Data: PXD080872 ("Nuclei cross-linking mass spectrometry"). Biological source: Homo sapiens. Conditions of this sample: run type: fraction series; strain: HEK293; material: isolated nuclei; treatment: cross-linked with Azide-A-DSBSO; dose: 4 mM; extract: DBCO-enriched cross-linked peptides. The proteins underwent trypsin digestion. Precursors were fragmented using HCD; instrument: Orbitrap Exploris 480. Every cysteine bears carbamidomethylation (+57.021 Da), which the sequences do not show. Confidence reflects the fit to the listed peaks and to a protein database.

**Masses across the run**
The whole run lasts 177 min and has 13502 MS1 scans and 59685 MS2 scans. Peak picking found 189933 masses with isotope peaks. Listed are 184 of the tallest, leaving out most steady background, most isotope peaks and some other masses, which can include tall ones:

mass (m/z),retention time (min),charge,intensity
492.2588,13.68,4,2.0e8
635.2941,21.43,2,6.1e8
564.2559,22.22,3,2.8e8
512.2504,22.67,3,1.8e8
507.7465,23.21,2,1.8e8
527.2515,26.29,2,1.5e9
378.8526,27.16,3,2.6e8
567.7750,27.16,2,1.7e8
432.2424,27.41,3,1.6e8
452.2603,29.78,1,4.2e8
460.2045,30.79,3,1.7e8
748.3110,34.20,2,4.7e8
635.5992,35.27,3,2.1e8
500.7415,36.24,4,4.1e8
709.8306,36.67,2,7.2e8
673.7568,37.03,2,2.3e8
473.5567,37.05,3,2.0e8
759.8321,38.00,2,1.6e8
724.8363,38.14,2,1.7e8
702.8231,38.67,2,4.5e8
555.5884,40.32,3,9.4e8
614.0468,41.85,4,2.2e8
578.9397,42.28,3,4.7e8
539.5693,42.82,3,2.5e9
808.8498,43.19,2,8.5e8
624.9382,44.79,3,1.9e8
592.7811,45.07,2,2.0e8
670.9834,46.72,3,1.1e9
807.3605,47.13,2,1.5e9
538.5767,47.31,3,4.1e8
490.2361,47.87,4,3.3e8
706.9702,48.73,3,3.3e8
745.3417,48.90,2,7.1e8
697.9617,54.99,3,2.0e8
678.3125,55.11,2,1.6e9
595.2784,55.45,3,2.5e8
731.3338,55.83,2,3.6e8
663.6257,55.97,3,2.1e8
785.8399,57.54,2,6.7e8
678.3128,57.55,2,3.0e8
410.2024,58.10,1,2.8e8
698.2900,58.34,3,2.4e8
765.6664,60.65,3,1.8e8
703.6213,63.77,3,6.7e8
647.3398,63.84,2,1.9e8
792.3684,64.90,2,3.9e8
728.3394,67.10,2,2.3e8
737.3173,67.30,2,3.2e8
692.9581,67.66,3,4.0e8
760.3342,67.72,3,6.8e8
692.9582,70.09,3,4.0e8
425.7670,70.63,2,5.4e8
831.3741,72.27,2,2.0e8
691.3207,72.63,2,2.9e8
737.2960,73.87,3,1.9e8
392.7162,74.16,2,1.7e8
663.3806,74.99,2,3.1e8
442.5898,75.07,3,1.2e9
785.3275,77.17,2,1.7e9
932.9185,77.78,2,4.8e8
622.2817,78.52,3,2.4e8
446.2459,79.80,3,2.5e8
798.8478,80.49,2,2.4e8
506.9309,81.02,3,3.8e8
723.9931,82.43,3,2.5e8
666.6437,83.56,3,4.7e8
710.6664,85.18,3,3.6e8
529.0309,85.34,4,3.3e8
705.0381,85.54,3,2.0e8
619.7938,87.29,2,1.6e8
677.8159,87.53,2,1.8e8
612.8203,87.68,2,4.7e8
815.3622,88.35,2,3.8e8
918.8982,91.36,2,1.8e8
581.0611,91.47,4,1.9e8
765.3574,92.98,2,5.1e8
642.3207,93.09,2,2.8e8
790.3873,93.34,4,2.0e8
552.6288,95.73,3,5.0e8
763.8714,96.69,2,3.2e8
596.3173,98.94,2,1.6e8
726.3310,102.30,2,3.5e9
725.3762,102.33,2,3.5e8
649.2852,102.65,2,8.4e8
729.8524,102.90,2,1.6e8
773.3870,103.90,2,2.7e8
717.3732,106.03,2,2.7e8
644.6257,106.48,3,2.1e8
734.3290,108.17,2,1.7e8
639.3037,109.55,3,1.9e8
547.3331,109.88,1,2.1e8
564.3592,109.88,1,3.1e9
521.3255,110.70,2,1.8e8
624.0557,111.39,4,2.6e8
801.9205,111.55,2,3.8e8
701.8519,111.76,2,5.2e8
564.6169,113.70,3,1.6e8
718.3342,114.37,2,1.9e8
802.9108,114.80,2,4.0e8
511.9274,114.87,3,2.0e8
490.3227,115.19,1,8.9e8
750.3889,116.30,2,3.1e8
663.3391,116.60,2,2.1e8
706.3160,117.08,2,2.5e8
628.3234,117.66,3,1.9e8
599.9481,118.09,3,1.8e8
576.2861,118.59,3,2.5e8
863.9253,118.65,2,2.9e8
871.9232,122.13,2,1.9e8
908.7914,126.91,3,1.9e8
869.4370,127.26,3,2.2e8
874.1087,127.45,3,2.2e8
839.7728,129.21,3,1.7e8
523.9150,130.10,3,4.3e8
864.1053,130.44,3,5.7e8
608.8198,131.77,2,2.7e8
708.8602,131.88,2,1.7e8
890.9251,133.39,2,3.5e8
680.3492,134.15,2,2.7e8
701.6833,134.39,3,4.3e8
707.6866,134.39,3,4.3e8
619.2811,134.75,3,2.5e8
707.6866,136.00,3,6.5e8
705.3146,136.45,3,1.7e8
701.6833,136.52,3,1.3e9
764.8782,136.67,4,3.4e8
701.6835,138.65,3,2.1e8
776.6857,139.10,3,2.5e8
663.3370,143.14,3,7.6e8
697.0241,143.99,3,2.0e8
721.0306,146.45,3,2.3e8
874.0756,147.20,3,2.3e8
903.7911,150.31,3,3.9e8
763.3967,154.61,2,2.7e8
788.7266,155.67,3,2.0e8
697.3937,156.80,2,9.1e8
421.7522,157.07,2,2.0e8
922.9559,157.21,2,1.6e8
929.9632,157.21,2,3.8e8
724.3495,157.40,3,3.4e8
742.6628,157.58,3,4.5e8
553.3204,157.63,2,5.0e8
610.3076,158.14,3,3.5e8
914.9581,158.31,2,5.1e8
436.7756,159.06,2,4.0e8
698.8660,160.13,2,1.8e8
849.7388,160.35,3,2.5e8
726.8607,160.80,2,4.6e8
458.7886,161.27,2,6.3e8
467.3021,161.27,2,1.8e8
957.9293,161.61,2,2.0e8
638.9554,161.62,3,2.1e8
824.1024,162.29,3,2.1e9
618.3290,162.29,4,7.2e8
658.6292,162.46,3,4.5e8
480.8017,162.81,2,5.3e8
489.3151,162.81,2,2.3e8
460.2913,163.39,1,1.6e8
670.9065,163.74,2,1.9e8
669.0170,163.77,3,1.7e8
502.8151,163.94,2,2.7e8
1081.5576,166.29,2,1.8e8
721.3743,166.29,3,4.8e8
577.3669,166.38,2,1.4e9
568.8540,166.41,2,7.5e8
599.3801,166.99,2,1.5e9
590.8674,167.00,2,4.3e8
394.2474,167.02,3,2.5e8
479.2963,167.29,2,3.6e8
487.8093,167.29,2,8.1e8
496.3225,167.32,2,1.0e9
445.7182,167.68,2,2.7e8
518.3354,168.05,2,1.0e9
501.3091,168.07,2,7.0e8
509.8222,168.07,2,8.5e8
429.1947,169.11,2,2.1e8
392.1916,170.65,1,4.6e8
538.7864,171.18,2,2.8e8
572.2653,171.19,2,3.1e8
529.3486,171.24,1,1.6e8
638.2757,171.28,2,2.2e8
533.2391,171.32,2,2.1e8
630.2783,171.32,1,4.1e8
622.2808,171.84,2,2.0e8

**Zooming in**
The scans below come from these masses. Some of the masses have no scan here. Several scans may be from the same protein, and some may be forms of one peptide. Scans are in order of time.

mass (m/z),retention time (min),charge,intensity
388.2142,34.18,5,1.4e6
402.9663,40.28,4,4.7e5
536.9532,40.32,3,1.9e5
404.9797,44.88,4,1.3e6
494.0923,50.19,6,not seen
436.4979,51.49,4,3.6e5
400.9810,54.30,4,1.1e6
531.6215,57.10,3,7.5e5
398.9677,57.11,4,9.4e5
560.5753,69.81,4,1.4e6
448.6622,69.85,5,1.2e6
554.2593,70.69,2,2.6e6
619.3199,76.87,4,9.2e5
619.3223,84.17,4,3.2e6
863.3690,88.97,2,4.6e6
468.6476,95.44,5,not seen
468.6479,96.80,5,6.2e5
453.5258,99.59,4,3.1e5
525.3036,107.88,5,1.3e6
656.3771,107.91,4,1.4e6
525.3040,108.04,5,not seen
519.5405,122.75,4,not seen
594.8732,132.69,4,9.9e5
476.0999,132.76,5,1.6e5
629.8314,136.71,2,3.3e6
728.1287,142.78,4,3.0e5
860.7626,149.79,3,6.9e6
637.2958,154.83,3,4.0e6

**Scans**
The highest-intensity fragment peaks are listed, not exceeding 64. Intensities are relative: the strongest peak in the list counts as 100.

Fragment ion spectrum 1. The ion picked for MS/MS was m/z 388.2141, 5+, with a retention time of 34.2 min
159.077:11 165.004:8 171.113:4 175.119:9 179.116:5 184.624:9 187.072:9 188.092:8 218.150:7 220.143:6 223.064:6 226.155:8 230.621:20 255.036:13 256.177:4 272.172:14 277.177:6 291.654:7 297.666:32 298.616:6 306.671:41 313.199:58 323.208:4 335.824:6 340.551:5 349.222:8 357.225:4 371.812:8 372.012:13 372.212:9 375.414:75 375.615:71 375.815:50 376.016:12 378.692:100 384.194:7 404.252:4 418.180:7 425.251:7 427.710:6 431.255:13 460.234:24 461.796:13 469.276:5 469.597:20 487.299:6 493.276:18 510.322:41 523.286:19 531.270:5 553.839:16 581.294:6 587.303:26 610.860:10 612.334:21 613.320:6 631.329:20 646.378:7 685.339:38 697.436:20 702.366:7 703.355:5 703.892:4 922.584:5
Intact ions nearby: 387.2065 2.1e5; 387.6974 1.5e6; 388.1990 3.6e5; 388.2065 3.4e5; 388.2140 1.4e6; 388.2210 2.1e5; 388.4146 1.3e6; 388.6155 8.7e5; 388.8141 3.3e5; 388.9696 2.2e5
Possible peptides:
  RVGM(ox)ADANSPPKPLSKPR (prob. 0.99)
Peaks accounted for: 175.119 y1; 230.621 b4++; 256.177 b2; 272.172 y2; 313.199 b3; 323.208 internal PPK; 340.551 y9+++; 349.222 y6++; 375.414 p-CH4SO^5; 375.615 p-CH4SO^5 M+1; 375.815 p-CH4SO^5 M+2; 376.016 p-CH4SO^5 M+3; 431.255 y12+++; 460.234 b4; 461.796 y8++; 469.597 y13+++; 487.299 y4; 493.276 y14+++; 510.322 y9++; 531.270 b5; 553.839 y10++; 610.860 y11++; 646.378 y12++; 697.436 y6; 703.892 y13++; 922.584 y8

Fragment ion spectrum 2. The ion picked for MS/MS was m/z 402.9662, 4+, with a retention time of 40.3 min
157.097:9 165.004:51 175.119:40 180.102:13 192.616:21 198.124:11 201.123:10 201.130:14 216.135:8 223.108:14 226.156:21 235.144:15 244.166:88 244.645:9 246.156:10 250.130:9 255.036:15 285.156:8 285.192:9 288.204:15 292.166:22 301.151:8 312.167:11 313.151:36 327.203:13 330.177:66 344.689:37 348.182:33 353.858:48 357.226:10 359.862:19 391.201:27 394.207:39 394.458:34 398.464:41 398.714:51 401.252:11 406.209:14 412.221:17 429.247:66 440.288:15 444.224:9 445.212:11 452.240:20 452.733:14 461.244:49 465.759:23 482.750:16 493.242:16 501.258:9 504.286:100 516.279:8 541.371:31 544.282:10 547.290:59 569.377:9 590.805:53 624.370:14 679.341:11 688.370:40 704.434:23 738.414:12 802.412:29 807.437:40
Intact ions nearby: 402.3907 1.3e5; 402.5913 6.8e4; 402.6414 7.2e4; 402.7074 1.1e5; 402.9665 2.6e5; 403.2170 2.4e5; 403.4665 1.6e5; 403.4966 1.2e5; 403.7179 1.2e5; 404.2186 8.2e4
Possible peptides:
  KSNVSYKNPSLM(ox)PK (prob. 0.99)
Peaks accounted for: 198.124 b2-H2O; 201.123 internal SL; 216.135 b2; 226.156 y2-H2O; 244.166 y2; 250.130 b5-NH3++; 292.166 internal YK; 301.151 internal SNV; 312.167 b3-H2O; 313.151 b3-NH3; 327.203 y3-CH4SO; 330.177 b3; 344.689 y6++; 391.201 y3; 394.207 y10+++; 398.464 p-H2O++++; 398.714 p-NH3++++; 401.252 a4; 406.209 internal YKN; 412.221 b4-NH3; 429.247 b4; 440.288 y4-CH4SO; 445.212 internal PSLM(ox); 452.240 b8-H2O++; 452.733 b8-NH3++; 461.244 b8++; 465.759 y8++; 493.242 internal SYKN; 501.258 b9-NH3++; 504.286 y4; 516.279 b5; 544.282 b10-H2O++; 547.290 y9++; 590.805 y10++; 624.370 y6-CH4SO; 679.341 b6; 688.370 y6; 738.414 y7-CH4SO; 802.412 y7; 807.437 b7

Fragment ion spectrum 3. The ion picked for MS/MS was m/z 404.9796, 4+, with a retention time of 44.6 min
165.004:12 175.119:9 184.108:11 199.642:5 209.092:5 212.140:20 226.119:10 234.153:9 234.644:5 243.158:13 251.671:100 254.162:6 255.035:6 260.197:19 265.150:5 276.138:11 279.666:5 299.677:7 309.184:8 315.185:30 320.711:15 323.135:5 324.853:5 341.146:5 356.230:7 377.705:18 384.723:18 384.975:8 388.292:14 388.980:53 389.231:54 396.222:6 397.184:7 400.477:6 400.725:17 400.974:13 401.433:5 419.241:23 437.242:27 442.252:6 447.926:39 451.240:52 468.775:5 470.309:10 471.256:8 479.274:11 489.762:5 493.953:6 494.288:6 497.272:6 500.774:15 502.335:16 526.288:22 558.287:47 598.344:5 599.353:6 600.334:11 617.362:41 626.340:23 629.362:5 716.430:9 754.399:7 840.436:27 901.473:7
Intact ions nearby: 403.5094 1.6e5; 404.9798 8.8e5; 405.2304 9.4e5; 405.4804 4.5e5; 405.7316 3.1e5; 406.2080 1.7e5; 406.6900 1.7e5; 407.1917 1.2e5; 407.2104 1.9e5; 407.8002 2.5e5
Possible peptides:
  M(ox)KPRPAGFVDNKLK (prob. 0.99)
Peaks accounted for: 212.140 b2-CH4SO; 226.119 internal PAG; 243.158 y4-NH3++; 251.671 y4++; 254.162 internal PR; 260.197 y2; 265.150 b4++; 276.138 b2; 309.184 y5++; 356.230 internal NKL; 377.705 b7++; 388.292 y3; 388.980 p-CH4SO++++; 389.231 p-CH4SO++++ M+1; 400.477 p-H2O++++; 400.725 p-NH3++++; 400.974 p-NH3++++ M+1; 447.926 y12+++; 451.240 b8++; 471.256 internal DNKL; 479.274 internal PRPAG; 500.774 b9++; 502.335 y4; 558.287 b10++; 599.353 y5-H2O; 600.334 y5-NH3; 617.362 y5; 626.340 b5; 716.430 y6; 754.399 b7; 901.473 b8

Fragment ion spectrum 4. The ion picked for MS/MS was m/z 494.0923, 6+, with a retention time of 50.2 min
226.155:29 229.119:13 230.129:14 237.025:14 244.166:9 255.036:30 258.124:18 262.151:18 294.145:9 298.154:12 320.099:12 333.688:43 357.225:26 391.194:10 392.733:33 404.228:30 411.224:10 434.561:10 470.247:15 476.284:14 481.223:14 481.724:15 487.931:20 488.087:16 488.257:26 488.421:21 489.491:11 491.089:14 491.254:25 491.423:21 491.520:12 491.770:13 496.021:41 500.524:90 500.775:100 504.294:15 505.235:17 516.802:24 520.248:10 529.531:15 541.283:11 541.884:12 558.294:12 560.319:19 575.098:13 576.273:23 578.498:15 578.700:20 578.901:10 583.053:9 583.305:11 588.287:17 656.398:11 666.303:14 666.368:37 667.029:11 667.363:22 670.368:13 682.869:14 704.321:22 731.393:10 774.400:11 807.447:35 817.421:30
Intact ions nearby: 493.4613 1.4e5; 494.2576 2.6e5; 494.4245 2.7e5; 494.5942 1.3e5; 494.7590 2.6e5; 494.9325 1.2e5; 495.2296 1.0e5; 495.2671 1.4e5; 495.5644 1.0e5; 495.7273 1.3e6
Possible peptides:
  AWKGSTTNDPPKQSPGSTSPKPPHTLSR (prob. 0.90)
Peaks accounted for: 230.129 a2; 258.124 b2; 262.151 y2; 357.225 y3-H2O; 404.228 y7++; 476.284 y4; 481.223 b9++; 481.724 b9++ M+1; 487.931 y14+++; 491.089 p-H2O^6; 491.254 p-NH3^6; 491.423 p-NH3^6 M+1; 516.802 y9++; 560.319 y10++; 667.029 y19+++; 667.363 y19+++ M+1; 682.869 y13++; 731.393 y14++; 807.447 y7

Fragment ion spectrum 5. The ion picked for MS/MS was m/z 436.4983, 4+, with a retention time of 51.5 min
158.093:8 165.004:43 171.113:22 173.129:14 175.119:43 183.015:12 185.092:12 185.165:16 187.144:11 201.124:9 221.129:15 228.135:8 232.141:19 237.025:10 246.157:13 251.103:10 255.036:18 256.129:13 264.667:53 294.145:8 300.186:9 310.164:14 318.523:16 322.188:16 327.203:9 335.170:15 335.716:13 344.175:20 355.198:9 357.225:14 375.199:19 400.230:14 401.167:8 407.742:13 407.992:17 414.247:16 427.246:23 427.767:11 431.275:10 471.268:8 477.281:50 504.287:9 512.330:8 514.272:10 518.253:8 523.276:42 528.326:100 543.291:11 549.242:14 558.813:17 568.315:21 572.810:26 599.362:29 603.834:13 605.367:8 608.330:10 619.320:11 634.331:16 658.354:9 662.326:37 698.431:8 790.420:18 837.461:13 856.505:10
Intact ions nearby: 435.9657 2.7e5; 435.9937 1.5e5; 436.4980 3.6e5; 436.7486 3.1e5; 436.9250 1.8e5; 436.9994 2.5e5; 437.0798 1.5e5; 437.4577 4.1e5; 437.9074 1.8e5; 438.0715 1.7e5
Possible peptides:
  DYRNLKPSAVAPQRK (prob. 0.99)
Peaks accounted for: 171.113 internal AV; 185.092 internal PS; 228.135 internal NL; 251.103 a2; 256.129 internal PSA; 264.667 y4++; 300.186 y5++; 318.523 y9+++; 355.198 internal PSAV; 407.742 y14++++; 407.992 y14++++ M+1; 414.247 y3-NH3; 431.275 y3; 477.281 y9++; 512.330 internal RNLK; 514.272 b9-H2O++; 523.276 b9++; 528.326 y4; 549.242 b4; 572.810 b10++; 599.362 y5; 608.330 b11++; 634.331 a5; 662.326 b5; 698.431 y6; 790.420 b6; 856.505 y8

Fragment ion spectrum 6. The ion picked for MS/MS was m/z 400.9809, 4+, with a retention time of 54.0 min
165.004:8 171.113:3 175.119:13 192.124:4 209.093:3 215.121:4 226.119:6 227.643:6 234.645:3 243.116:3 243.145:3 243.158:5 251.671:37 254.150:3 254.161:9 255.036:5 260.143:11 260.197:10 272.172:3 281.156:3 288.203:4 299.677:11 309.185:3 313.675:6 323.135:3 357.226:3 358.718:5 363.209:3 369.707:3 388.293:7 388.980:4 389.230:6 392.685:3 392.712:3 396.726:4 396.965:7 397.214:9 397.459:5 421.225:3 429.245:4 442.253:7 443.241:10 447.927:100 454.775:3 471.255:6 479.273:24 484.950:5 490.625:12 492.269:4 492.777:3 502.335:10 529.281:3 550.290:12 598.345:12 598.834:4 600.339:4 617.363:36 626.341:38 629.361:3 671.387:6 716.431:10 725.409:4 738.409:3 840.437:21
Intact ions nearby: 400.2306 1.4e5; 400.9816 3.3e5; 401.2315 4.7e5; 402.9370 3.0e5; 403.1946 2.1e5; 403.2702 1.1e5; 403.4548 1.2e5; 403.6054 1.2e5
Relative to scan 3, the neutral mass is about 15.99 Da lighter. Shared peaks include scan 3's y2, y3, y4, y4++, y5, y5++, y6 and y12+++. Shifted by that mass, divided by the ion's charge: scan 3's b2 to 260.143, b7 to 738.409, b7++ to 369.707, b8++ to 443.241, b9++ to 492.777.
Possible peptides:
  MKPRPAGFVDNKLK (prob. 0.99)
Peaks accounted for: 226.119 internal PAG; 243.116 b2-NH3; 243.145 internal NK; 243.158 y4-NH3++; 251.671 y4++; 254.161 internal PR; 260.143 b2; 260.197 y2; 309.185 y5++; 358.718 y6++; 369.707 b7++; 388.293 y3; 396.726 p-NH3++++; 443.241 b8++; 447.927 y12+++; 471.255 internal DNKL; 479.273 internal PRPAG; 490.625 y13+++; 492.777 b9++; 502.335 y4; 550.290 b10++; 600.339 y5-NH3; 617.363 y5; 626.341 internal PRPAGF; 671.387 y12++; 716.431 y6; 738.409 b7

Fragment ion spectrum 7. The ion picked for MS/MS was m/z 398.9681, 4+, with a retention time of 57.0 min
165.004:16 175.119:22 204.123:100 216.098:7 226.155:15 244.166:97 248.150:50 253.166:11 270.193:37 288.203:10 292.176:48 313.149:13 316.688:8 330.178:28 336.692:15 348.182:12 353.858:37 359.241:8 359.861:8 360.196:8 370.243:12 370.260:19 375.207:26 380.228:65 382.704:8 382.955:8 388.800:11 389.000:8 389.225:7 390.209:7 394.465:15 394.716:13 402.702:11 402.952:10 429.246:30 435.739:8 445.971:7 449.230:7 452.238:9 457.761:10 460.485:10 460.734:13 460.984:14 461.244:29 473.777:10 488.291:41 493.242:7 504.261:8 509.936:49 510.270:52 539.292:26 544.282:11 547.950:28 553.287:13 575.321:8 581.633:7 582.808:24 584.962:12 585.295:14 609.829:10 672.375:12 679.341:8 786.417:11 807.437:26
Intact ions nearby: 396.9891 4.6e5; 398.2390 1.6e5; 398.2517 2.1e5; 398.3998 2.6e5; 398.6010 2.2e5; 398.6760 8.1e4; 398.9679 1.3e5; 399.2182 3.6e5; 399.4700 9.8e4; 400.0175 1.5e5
Relative to scan 2, the neutral mass is about 15.99 Da lighter. Recurring here: that scan's b3, b4, b6, b7, b8++ and y2. Shifted by that mass, divided by the ion's charge: that scan's y3 to 375.207, y4 to 488.291, y6 to 672.375, y6++ to 336.692, y7 to 786.417.
Possible peptides:
  KSNVSYKNPSLMPK (prob. 0.99)
Peaks accounted for: 226.155 y2-H2O; 244.166 y2; 313.149 b3-NH3; 330.178 b3; 336.692 y6++; 359.861 y9+++; 360.196 y9+++ M+1; 375.207 y3; 394.465 p-H2O++++; 394.716 p-H2O++++ M+1; 429.246 b4; 452.238 b8-H2O++; 457.761 y8++; 461.244 b8++; 488.291 y4; 493.242 internal SYKN; 539.292 y9++; 544.282 b10-H2O++; 553.287 b10++; 575.321 y5; 582.808 y10++; 609.829 b11++; 672.375 y6; 679.341 b6; 786.417 y7; 807.437 b7

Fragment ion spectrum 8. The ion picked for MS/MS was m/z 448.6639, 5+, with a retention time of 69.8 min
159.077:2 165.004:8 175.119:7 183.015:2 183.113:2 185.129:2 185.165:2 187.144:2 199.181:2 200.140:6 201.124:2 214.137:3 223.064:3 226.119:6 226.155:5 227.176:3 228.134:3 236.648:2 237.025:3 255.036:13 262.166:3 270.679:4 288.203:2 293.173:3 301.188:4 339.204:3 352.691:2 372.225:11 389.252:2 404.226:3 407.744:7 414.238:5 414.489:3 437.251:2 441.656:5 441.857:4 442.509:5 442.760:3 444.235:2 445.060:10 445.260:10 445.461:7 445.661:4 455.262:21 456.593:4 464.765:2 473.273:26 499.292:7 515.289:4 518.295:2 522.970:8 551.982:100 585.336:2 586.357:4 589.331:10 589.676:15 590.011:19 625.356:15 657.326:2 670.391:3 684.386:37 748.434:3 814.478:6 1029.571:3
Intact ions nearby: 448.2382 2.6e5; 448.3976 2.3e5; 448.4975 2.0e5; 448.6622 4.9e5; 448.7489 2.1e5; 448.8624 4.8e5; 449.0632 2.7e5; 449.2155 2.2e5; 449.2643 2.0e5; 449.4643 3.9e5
Possible peptides:
  KATATISAKPQITNPKAEITR (prob. 0.99)
Peaks accounted for: 159.077 internal SA; 175.119 y1; 183.113 b2-NH3; 200.140 b2; 201.124 internal IS; 226.119 internal PQ; 226.155 internal KP; 228.134 b5-H2O++; 301.188 b3; 339.204 internal PQI; 372.225 b4; 389.252 y3; 407.744 y7++; 445.060 p-H2O^5; 445.260 p-NH3^5; 445.461 p-NH3^5 M+1; 445.661 p-NH3^5 M+2; 455.262 b5-H2O; 456.593 y12+++; 464.765 y8++; 473.273 b5; 499.292 y13+++; 515.289 y9++; 518.295 y4; 522.970 y14+++; 551.982 y15+++; 586.357 b6; 589.331 y5; 589.676 y16+++; 590.011 y16+++ M+1; 684.386 y12++; 748.434 y13++; 814.478 y7; 1029.571 y9

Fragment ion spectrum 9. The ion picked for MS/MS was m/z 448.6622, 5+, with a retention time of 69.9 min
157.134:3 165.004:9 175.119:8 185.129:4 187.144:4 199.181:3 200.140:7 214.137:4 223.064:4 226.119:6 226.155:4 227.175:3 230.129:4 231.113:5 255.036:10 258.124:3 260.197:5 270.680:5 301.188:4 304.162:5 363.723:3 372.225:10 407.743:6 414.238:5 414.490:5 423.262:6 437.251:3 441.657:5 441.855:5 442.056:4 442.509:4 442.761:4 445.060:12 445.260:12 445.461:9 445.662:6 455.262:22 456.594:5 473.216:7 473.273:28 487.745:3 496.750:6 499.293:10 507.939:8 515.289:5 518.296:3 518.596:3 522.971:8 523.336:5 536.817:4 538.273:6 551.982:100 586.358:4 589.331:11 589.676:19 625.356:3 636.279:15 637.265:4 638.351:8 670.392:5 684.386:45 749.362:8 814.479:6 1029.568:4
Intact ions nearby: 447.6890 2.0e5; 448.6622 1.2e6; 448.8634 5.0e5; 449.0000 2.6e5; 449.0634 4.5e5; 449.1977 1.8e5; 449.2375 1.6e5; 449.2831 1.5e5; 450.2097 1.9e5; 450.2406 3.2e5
The same precursor as scan 8 and at about the same time. The peaks in common include that scan's y9, y9++, y12++, y12+++, y13+++, y14+++, y15+++ and y16+++.
Possible peptides:
  KATATISAKPQITNPKAEITR (prob. 0.99)
Peaks accounted for: 175.119 y1; 200.140 b2; 226.119 internal PQ; 226.155 internal KP; 301.188 b3; 372.225 b4; 407.743 y7++; 445.060 p-H2O^5; 445.260 p-NH3^5; 445.461 p-NH3^5 M+1; 445.662 p-NH3^5 M+2; 455.262 b5-H2O; 456.594 y12+++; 473.273 b5; 499.293 y13+++; 515.289 y9++; 518.296 y4; 522.971 y14+++; 551.982 y15+++; 586.358 b6; 589.331 y5; 589.676 y16+++; 684.386 y12++; 814.479 y7; 1029.568 y9

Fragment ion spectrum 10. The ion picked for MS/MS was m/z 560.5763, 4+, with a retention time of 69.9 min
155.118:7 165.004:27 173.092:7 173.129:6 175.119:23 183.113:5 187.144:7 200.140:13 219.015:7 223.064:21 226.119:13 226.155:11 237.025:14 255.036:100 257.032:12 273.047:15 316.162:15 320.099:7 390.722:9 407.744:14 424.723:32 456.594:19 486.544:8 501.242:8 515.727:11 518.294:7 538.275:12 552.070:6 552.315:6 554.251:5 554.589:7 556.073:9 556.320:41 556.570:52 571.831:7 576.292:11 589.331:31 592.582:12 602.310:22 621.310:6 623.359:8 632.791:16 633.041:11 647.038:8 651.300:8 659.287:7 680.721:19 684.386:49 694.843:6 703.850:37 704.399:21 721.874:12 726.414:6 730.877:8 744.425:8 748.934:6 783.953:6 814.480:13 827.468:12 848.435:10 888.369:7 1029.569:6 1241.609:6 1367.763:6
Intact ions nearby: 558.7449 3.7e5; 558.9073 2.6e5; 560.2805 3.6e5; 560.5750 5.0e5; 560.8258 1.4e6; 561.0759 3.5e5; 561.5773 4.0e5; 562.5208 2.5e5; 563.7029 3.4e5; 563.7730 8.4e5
The same neutral mass as scan 9, in a different charge state and at about the same time. Recurring here: scan 9's y1, y4, y5, y7, y7++, y9, y12++ and y12+++.
Possible peptides:
  KATATISAKPQITNPKAEITR (prob. 0.99)
Peaks accounted for: 175.119 y1; 183.113 b2-NH3; 200.140 b2; 407.744 y7++; 456.594 y12+++; 518.294 y4; 556.073 p-H2O++++; 556.320 p-NH3++++; 556.570 p-NH3++++ M+1; 571.831 y10++; 589.331 y5; 623.359 y17+++; 647.038 y18+++; 680.721 y19+++; 684.386 y12++; 704.399 y20+++; 726.414 b8-H2O; 744.425 b8; 783.953 y14++; 814.480 y7; 827.468 y15++; 1029.569 y9; 1367.763 y12

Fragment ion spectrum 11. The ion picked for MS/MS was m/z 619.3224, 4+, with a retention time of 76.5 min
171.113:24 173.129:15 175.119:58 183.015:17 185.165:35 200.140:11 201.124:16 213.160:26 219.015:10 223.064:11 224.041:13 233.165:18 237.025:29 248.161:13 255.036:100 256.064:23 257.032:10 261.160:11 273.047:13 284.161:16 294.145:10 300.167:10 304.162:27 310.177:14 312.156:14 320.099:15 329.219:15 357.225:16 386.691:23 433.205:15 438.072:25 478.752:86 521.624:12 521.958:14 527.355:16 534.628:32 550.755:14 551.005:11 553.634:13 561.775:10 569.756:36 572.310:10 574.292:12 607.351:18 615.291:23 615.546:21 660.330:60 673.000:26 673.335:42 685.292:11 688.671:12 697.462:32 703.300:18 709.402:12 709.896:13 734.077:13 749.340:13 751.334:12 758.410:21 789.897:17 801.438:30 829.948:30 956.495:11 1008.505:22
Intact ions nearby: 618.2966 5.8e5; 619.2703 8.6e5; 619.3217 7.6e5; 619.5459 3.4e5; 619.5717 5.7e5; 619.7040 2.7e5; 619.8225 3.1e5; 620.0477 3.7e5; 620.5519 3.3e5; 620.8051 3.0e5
Possible peptides:
  ASGSGGGSAALGPSGFGPSGGSGTKLPKK (prob. 0.60)
Peaks accounted for: 534.628 y17+++; 553.634 y18+++; 607.351 y13++; 685.292 b10-H2O; 697.462 y6-NH3; 703.300 b10; 801.438 y17++; 829.948 y18++

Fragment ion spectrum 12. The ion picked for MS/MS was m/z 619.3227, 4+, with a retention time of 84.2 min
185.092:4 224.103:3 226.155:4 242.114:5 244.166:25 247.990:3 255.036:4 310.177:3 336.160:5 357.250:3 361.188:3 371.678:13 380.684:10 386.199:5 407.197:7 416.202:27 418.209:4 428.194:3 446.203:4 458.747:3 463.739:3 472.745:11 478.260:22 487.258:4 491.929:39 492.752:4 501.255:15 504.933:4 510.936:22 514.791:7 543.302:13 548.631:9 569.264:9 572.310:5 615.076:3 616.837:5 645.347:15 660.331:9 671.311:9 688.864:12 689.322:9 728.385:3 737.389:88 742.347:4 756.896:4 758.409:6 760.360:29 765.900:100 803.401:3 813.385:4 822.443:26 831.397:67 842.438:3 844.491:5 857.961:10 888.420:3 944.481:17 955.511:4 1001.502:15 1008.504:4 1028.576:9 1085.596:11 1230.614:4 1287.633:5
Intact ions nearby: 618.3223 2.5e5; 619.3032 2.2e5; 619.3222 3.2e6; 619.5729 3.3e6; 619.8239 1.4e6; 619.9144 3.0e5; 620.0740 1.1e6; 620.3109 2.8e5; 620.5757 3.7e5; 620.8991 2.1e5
Possible peptides:
  KASGSGGGSAALGPSGFGPSGGSGTKLPK (prob. 0.90)
Peaks accounted for: 185.092 internal PS; 224.103 internal GPS-H2O; 226.155 y2-H2O; 242.114 internal GPS; 244.166 y2; 336.160 b9-H2O++; 357.250 y3; 371.678 b10-H2O++; 380.684 b10++; 407.197 b11-H2O++; 416.202 b11++; 446.203 internal PSGFG; 463.739 b12-H2O++; 472.745 b12++; 491.929 y16+++; 501.255 b13++; 510.936 y17+++; 514.791 y11++; 543.302 y12++; 548.631 y18+++; 572.310 y19+++; 616.837 y13++; 645.347 y14++; 671.311 b9-H2O; 688.864 y15++; 689.322 b9; 728.385 y16-H2O++; 737.389 y16++; 742.347 b10-H2O; 756.896 y17-H2O++; 760.360 b10; 765.900 y17++; 803.401 a11; 813.385 b11-H2O; 822.443 y18++; 831.397 b11; 844.491 y9; 857.961 y19++; 944.481 b12; 1001.502 b13; 1028.576 y11; 1085.596 y12

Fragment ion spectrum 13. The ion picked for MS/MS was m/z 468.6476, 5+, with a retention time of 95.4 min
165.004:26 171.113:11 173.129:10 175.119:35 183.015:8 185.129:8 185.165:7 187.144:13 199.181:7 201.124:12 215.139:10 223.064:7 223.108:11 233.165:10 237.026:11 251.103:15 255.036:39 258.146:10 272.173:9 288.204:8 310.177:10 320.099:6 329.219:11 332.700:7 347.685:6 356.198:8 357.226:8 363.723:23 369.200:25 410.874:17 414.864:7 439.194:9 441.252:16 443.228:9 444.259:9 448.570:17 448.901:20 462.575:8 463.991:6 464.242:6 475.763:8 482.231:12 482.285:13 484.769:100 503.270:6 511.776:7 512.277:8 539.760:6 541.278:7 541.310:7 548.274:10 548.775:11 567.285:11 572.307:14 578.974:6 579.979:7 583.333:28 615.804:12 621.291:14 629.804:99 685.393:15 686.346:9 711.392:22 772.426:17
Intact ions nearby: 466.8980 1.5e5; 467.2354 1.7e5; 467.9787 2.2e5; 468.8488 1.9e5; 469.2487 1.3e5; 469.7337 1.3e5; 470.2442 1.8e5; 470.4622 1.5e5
Possible peptides:
  KCENKHIANYISGIQTIGHR (prob. 0.90)
Peaks accounted for: 171.113 internal GI; 173.129 internal IS-CO; 175.119 y1; 185.129 internal IA; 187.144 internal TI-CO; 201.124 internal IS; 215.139 internal TI; 258.146 internal ISG; 347.685 y6-NH3++; 356.198 y6++; 369.200 y3; 441.252 y8++; 475.763 y9-H2O++; 482.285 y4; 484.769 y9++; 539.760 b9-NH3++; 541.310 y10++; 548.274 b9++; 548.775 b9++ M+1; 583.333 y5; 621.291 b10-NH3++; 629.804 b10++; 686.346 b11++; 711.392 y6

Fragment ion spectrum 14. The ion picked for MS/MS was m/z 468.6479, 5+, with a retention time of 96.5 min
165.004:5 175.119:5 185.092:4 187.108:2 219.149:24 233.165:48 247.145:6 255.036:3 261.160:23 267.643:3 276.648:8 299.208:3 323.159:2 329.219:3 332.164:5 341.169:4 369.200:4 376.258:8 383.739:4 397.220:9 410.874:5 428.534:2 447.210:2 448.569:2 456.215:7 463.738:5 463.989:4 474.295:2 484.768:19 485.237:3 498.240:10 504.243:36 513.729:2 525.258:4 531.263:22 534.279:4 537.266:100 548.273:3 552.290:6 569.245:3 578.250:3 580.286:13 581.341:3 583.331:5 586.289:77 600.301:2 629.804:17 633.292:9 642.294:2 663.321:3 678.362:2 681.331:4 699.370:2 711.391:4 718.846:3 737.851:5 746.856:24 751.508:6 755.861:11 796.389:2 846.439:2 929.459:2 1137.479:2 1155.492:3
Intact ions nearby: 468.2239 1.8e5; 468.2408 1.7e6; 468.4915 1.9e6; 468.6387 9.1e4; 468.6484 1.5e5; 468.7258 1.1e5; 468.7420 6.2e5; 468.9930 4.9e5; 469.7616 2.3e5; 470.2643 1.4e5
The same precursor as scan 13. The peaks in common include that scan's b9++, b10++, y1, y3, y5, y6 and y9++.
Possible peptides:
  KCENKHIANYISGIQTIGHR (prob. 0.90)
Peaks accounted for: 175.119 y1; 369.200 y3; 484.768 y9++; 548.273 b9++; 583.331 y5; 629.804 b10++; 711.391 y6

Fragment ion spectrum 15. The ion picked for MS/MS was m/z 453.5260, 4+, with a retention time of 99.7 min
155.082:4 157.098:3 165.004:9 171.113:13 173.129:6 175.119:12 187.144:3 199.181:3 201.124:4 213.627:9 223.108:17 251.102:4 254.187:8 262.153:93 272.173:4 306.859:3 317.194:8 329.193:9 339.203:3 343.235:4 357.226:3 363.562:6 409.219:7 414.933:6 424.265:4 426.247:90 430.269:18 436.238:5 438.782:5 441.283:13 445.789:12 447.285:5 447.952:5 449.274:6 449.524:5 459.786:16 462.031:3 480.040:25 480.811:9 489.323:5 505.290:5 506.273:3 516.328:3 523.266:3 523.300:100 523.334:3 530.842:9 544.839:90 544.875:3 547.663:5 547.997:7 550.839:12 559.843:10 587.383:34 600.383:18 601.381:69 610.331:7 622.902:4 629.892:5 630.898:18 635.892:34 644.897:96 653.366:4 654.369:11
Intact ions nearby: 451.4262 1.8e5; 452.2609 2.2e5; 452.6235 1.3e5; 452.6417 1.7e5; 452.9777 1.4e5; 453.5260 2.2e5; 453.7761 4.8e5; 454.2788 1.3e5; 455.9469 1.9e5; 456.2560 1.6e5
Possible peptides:
  AVPGRRPILQLSPPGPR (prob. 0.99)
Peaks accounted for: 155.082 internal PG; 171.113 b2; 173.129 internal LS-CO; 175.119 y1; 201.124 internal LS; 213.627 y4++; 262.153 y5++; 272.173 y2; 329.193 y3; 363.562 b10+++; 409.219 y4-NH3; 424.265 b8++; 426.247 y4; 430.269 b12+++; 480.811 b9++; 506.273 y5-NH3; 523.300 y5; 544.839 b10++; 547.663 y15+++; 547.997 y15+++ M+1; 601.381 b11++; 610.331 y6; 635.892 b12-H2O++; 644.897 b12++

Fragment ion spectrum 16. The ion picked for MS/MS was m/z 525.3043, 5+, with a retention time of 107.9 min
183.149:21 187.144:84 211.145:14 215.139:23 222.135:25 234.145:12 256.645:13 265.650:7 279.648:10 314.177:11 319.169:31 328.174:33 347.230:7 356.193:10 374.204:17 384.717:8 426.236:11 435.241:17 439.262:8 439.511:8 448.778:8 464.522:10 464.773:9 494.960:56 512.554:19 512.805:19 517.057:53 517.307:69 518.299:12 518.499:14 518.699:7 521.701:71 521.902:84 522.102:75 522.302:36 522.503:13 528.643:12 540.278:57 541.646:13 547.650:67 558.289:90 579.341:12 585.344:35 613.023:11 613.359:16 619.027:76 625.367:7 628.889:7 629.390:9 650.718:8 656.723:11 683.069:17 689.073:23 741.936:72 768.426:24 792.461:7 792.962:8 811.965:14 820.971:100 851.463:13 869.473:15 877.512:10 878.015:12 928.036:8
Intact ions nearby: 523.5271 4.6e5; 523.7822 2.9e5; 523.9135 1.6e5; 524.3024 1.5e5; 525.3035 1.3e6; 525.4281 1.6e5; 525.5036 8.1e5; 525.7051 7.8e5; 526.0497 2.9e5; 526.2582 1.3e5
Possible peptides:
  KASSPSPLTIGTPESQRKPSIILSK (prob. 0.90)
Peaks accounted for: 183.149 internal PL-CO; 187.144 internal LT-CO; 211.145 internal PL; 215.139 internal LT; 234.145 y2; 279.648 b6++; 319.169 b7-H2O++; 328.174 b7++; 347.230 y3; 356.193 b4-H2O; 374.204 b4; 384.717 b8++; 426.236 b9-H2O++; 435.241 b9++; 494.960 y13+++; 521.701 p-H2O^5; 521.902 p-NH3^5; 522.102 p-NH3^5 M+1; 522.302 p-NH3^5 M+2; 522.503 p-NH3^5 M+3; 528.643 y14+++; 540.278 b6-H2O; 547.650 y15+++; 558.289 b6; 585.344 y16+++; 619.027 y17+++; 628.889 y11++; 629.390 y11++ M+1; 656.723 y18+++; 689.073 y19+++; 741.936 y13++; 768.426 b8; 792.461 y14++; 792.962 y14++ M+1; 811.965 y15-H2O++; 820.971 y15++; 851.463 b9-H2O; 869.473 b9; 877.512 y16++; 878.015 y16++ M+1; 928.036 y17++

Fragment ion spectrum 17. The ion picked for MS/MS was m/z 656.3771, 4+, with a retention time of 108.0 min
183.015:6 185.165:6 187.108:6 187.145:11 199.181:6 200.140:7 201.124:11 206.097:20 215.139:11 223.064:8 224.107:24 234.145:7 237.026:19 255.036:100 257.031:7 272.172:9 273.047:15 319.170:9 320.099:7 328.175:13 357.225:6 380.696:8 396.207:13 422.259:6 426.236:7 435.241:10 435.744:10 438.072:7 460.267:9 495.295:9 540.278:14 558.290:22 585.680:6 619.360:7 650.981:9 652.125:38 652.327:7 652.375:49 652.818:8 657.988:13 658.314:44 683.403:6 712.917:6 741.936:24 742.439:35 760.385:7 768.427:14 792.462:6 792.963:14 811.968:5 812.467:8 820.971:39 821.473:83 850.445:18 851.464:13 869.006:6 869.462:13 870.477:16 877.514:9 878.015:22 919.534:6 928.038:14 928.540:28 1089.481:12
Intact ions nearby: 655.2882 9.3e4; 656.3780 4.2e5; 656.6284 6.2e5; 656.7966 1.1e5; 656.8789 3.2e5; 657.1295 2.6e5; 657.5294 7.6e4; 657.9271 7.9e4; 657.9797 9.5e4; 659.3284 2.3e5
The same neutral mass as scan 16, at another charge and at about the same time. Shared peaks include that scan's b8, b9++, y2, y13++, y14++, y15++, y16++ and y17++.
Possible peptides:
  KASSPSPLTIGTPESQRKPSIILSK (prob. 0.90)
Peaks accounted for: 200.140 b2; 234.145 y2; 319.170 b7-H2O++; 328.175 b7++; 426.236 b9-H2O++; 435.241 b9++; 435.744 b9++ M+1; 540.278 b6-H2O; 558.290 b6; 652.125 p-NH3++++; 652.375 p-NH3++++ M+1; 741.936 y13++; 742.439 y13++ M+1; 768.427 b8; 792.462 y14++; 811.968 y15-H2O++; 812.467 y15-H2O++ M+1; 820.971 y15++; 851.464 b9-H2O; 869.006 y16-NH3++; 877.514 y16++; 928.038 y17++; 928.540 y17++ M+1

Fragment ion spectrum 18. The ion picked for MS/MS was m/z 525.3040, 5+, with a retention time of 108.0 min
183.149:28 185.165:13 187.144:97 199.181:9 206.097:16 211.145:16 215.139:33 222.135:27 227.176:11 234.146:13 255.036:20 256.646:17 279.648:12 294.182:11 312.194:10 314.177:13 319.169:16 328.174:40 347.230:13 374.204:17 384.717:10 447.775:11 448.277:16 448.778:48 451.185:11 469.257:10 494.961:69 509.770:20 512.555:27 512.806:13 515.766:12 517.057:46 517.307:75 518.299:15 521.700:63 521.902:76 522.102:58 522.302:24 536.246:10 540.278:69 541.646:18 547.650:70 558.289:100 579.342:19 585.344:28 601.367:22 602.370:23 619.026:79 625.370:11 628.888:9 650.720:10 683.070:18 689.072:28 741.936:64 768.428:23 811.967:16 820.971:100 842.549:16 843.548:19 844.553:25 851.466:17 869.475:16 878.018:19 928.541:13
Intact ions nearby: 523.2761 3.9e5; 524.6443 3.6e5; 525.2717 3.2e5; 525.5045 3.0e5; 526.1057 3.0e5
The same precursor as scan 16 and at about the same time. Shared peaks include that scan's y11++, y13++, y13+++, y15++, y15+++, y16+++, y17+++ and y19+++.
Possible peptides:
  KASSPSPLTIGTPESQRKPSIILSK (prob. 0.90)
Peaks accounted for: 183.149 internal PL-CO; 187.144 internal LT-CO; 199.181 internal II-CO; 211.145 internal PL; 215.139 internal LT; 227.176 internal II; 234.146 y2; 279.648 b6++; 294.182 internal PLT-H2O; 312.194 internal PLT; 319.169 b7-H2O++; 328.174 b7++; 347.230 y3; 374.204 b4; 384.717 b8++; 494.961 y13+++; 521.700 p-H2O^5; 521.902 p-NH3^5; 522.102 p-NH3^5 M+1; 522.302 p-NH3^5 M+2; 540.278 b6-H2O; 547.650 y15+++; 558.289 b6; 585.344 y16+++; 619.026 y17+++; 628.888 y11++; 689.072 y19+++; 741.936 y13++; 768.428 b8; 811.967 y15-H2O++; 820.971 y15++; 851.466 b9-H2O; 869.475 b9

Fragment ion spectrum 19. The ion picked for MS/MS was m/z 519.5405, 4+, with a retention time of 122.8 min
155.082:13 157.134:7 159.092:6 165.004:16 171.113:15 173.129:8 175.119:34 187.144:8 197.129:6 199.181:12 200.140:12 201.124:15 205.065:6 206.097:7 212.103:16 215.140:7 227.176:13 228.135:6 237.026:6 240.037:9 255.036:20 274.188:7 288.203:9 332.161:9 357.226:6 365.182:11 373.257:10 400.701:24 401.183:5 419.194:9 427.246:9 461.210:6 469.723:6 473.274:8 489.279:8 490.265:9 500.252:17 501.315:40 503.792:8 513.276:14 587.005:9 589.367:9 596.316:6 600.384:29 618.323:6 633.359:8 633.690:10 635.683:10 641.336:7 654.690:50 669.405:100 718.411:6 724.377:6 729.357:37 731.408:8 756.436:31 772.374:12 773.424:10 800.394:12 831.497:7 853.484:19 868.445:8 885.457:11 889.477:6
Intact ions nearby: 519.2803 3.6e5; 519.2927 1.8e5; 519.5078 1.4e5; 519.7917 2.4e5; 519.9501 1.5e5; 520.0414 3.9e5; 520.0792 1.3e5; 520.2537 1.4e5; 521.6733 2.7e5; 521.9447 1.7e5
Possible peptides:
  IGM(ox)VIHQVEAKPSVYFIK (prob. 0.90)
Peaks accounted for: 171.113 b2; 427.246 y7++; 635.683 y16+++; 654.690 y17+++; 669.405 y5; 756.436 y6; 773.424 y13++; 853.484 y7

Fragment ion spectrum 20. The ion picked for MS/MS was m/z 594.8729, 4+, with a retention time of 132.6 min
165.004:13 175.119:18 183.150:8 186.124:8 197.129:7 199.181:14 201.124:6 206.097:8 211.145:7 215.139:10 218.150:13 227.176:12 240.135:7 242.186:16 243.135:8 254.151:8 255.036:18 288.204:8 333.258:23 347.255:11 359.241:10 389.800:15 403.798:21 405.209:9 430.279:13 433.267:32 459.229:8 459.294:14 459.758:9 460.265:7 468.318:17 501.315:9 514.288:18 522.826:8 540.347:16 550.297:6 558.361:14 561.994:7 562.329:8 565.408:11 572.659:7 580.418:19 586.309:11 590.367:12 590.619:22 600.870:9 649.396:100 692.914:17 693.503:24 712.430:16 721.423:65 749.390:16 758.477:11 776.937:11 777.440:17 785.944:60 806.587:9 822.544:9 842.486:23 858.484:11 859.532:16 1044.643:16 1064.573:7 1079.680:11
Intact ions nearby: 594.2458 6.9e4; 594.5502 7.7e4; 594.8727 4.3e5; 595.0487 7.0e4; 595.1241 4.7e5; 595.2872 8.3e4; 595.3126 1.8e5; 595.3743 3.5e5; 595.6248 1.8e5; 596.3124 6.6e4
Possible peptides:
  LKKPILLEGSPGVGKTSLVGALAK (prob. 0.99)
Peaks accounted for: 183.150 internal PI-CO; 186.124 internal GK; 199.181 internal IL-CO; 201.124 y2-NH3; 211.145 internal PI; 215.139 internal LE-CO; 218.150 y2; 227.176 internal IL; 242.186 b2; 243.135 internal LE; 254.151 internal PGV; 347.255 b6++; 403.798 b7++; 433.267 y14+++; 459.294 y5; 468.318 b8++; 522.826 y11++; 540.347 b10++; 558.361 y6; 561.994 y18+++; 562.329 y18+++ M+1; 580.418 b5; 590.367 p-H2O++++; 590.619 p-NH3++++; 600.870 y13++; 649.396 y14++; 692.914 y15++; 693.503 b6; 712.430 y22+++; 721.423 y16++; 758.477 y8; 776.937 y17-H2O++; 777.440 y17-H2O++ M+1; 785.944 y17++; 806.587 b7; 842.486 y18++; 859.532 y9; 1044.643 y11; 1079.680 b10

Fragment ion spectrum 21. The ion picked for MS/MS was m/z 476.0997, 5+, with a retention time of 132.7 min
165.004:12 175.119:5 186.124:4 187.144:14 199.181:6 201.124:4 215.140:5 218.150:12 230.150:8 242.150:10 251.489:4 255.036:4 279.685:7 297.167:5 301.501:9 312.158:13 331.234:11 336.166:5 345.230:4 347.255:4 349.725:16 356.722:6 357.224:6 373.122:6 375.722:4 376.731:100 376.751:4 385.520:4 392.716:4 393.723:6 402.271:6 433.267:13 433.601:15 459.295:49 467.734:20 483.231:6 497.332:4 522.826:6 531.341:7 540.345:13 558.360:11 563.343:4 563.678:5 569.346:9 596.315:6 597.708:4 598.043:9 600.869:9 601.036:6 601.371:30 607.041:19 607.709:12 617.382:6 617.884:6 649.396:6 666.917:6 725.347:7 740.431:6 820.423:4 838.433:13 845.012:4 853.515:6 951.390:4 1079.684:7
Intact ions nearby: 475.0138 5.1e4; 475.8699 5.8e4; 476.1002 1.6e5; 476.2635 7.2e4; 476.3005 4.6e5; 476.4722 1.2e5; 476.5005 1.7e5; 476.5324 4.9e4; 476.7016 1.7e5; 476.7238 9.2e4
Same neutral mass as scan 20, at another charge and at about the same time. Shared peaks include that scan's b10++, y2, y5, y6, y11++, y13++, y14++ and y14+++.
Possible peptides:
  LKKPILLEGSPGVGKTSLVGALAK (prob. 0.90)
Peaks accounted for: 201.124 y2-NH3; 218.150 y2; 230.150 y5++; 242.150 internal GAL; 279.685 y6++; 331.234 y3; 347.255 b6++; 402.271 y4; 433.267 y14+++; 433.601 y14+++ M+1; 459.295 y5; 522.826 y11++; 531.341 b10-H2O++; 540.345 b10++; 558.360 y6; 569.346 b17+++; 600.869 y13++; 607.041 b18+++; 617.382 b12++; 617.884 b12++ M+1; 649.396 y14++; 666.917 b13++; 853.515 b17++; 1079.684 b10

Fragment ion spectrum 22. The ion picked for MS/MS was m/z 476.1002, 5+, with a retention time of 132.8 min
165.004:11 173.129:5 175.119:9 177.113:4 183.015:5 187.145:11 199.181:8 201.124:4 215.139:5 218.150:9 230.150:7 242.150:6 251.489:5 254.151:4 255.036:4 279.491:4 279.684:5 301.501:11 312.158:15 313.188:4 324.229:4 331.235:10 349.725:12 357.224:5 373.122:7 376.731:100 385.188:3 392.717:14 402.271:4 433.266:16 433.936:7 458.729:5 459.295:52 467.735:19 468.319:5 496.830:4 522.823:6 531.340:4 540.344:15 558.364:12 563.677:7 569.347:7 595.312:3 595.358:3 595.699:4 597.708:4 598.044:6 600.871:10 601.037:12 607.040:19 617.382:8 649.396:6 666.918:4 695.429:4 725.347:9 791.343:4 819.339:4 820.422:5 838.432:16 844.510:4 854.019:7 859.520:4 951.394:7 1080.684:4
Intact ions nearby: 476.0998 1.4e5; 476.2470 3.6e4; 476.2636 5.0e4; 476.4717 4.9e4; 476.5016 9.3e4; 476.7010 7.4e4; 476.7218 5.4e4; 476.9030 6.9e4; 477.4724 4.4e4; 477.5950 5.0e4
Same neutral mass as scan 20, in a different charge state and at about the same time. Shared peaks include that scan's y2, y5, y6, y9, y11++, y13++, y14++ and y14+++.
Possible peptides:
  LKKPILLEGSPGVGKTSLVGALAK (prob. 0.99)
Peaks accounted for: 201.124 y2-NH3; 218.150 y2; 230.150 y5++; 242.150 internal GAL; 254.151 internal PGV; 279.684 y6++; 313.188 internal GALA; 324.229 internal PIL; 331.235 y3; 402.271 y4; 433.266 y14+++; 459.295 y5; 468.319 b8++; 496.830 b9++; 522.823 y11++; 531.340 b10-H2O++; 540.344 b10++; 558.364 y6; 569.347 b17+++; 600.871 y13++; 607.040 b18+++; 617.382 b12++; 649.396 y14++; 666.918 b13++; 695.429 b14++; 844.510 b17-H2O++; 859.520 y9

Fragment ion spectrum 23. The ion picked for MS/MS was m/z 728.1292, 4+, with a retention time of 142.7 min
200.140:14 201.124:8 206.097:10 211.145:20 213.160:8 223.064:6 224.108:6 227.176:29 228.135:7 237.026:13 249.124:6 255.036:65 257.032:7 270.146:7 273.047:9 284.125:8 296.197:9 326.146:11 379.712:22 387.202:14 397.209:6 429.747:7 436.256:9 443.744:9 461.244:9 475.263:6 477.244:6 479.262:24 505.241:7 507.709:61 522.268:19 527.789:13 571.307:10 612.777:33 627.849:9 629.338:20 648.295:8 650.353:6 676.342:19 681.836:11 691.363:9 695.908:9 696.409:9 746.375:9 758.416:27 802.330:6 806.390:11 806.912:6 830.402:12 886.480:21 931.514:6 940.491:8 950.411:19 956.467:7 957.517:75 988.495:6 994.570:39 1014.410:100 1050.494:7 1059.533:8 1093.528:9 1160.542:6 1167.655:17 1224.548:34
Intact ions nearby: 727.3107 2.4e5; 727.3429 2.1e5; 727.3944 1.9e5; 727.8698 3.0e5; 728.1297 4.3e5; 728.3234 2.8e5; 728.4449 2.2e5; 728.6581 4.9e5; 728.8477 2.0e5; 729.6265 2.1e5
Possible peptides:
  GPGNPVPGPLAPLPDYM(ox)SEEKLQEKAR as its M+3 isotope (prob. 0.55)
Peaks accounted for: 326.146 b4; 505.241 b6-NH3; 522.268 b6; 676.342 b8; 886.480 b10; 940.491 b11-NH3; 957.517 b11; 1167.655 b13

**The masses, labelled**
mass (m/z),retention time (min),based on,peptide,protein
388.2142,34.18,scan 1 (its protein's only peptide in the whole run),RVGM(ox)ADANSPPKPLSKPR,DNMT1 (rests on one peptide)
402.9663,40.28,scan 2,KSNVSYKNPSLM(ox)PK,SUPT16H
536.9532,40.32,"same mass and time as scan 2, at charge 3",KSNVSYKNPSLM(ox)PK,SUPT16H
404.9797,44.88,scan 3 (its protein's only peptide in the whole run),M(ox)KPRPAGFVDNKLK,NVL (rests on one peptide)
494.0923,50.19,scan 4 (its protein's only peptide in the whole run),AWKGSTTNDPPKQSPGSTSPKPPHTLSR,RRP8 (rests on one peptide)
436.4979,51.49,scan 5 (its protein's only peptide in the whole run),DYRNLKPSAVAPQRK,XPO6 (rests on one peptide)
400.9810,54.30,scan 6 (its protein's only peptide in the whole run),MKPRPAGFVDNKLK,NVL (rests on one peptide)
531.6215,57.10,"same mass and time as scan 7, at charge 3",KSNVSYKNPSLMPK,SUPT16H
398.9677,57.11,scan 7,KSNVSYKNPSLMPK,SUPT16H
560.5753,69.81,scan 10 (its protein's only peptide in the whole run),KATATISAKPQITNPKAEITR,WBP11 (rests on one peptide)
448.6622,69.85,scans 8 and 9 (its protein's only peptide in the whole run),KATATISAKPQITNPKAEITR,WBP11 (rests on one peptide)
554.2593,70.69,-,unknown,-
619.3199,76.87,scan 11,ASGSGGGSAALGPSGFGPSGGSGTKLPKK (uncertain),"BRD2, if the peptide is right"
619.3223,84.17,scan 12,KASGSGGGSAALGPSGFGPSGGSGTKLPK,BRD2
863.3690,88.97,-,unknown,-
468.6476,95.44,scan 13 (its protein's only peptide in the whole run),KCENKHIANYISGIQTIGHR,SF3B3 (rests on one peptide)
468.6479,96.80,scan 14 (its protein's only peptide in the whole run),KCENKHIANYISGIQTIGHR,SF3B3 (rests on one peptide)
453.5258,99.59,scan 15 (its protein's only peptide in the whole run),AVPGRRPILQLSPPGPR,FNBP4 (rests on one peptide)
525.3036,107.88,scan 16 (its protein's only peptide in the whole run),KASSPSPLTIGTPESQRKPSIILSK,DCP1A (rests on one peptide)
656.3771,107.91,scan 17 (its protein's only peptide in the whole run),KASSPSPLTIGTPESQRKPSIILSK,DCP1A (rests on one peptide)
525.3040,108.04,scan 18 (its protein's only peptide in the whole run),KASSPSPLTIGTPESQRKPSIILSK,DCP1A (rests on one peptide)
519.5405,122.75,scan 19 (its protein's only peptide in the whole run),IGM(ox)VIHQVEAKPSVYFIK,SPIN2B (rests on one peptide)
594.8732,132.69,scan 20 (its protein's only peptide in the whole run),LKKPILLEGSPGVGKTSLVGALAK,MDN1 (rests on one peptide)
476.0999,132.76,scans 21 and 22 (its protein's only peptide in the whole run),LKKPILLEGSPGVGKTSLVGALAK,MDN1 (rests on one peptide)
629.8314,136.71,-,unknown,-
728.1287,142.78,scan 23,GPGNPVPGPLAPLPDYM(ox)SEEKLQEKAR as its M+3 isotope (uncertain),"PRPF8, if the peptide is right"
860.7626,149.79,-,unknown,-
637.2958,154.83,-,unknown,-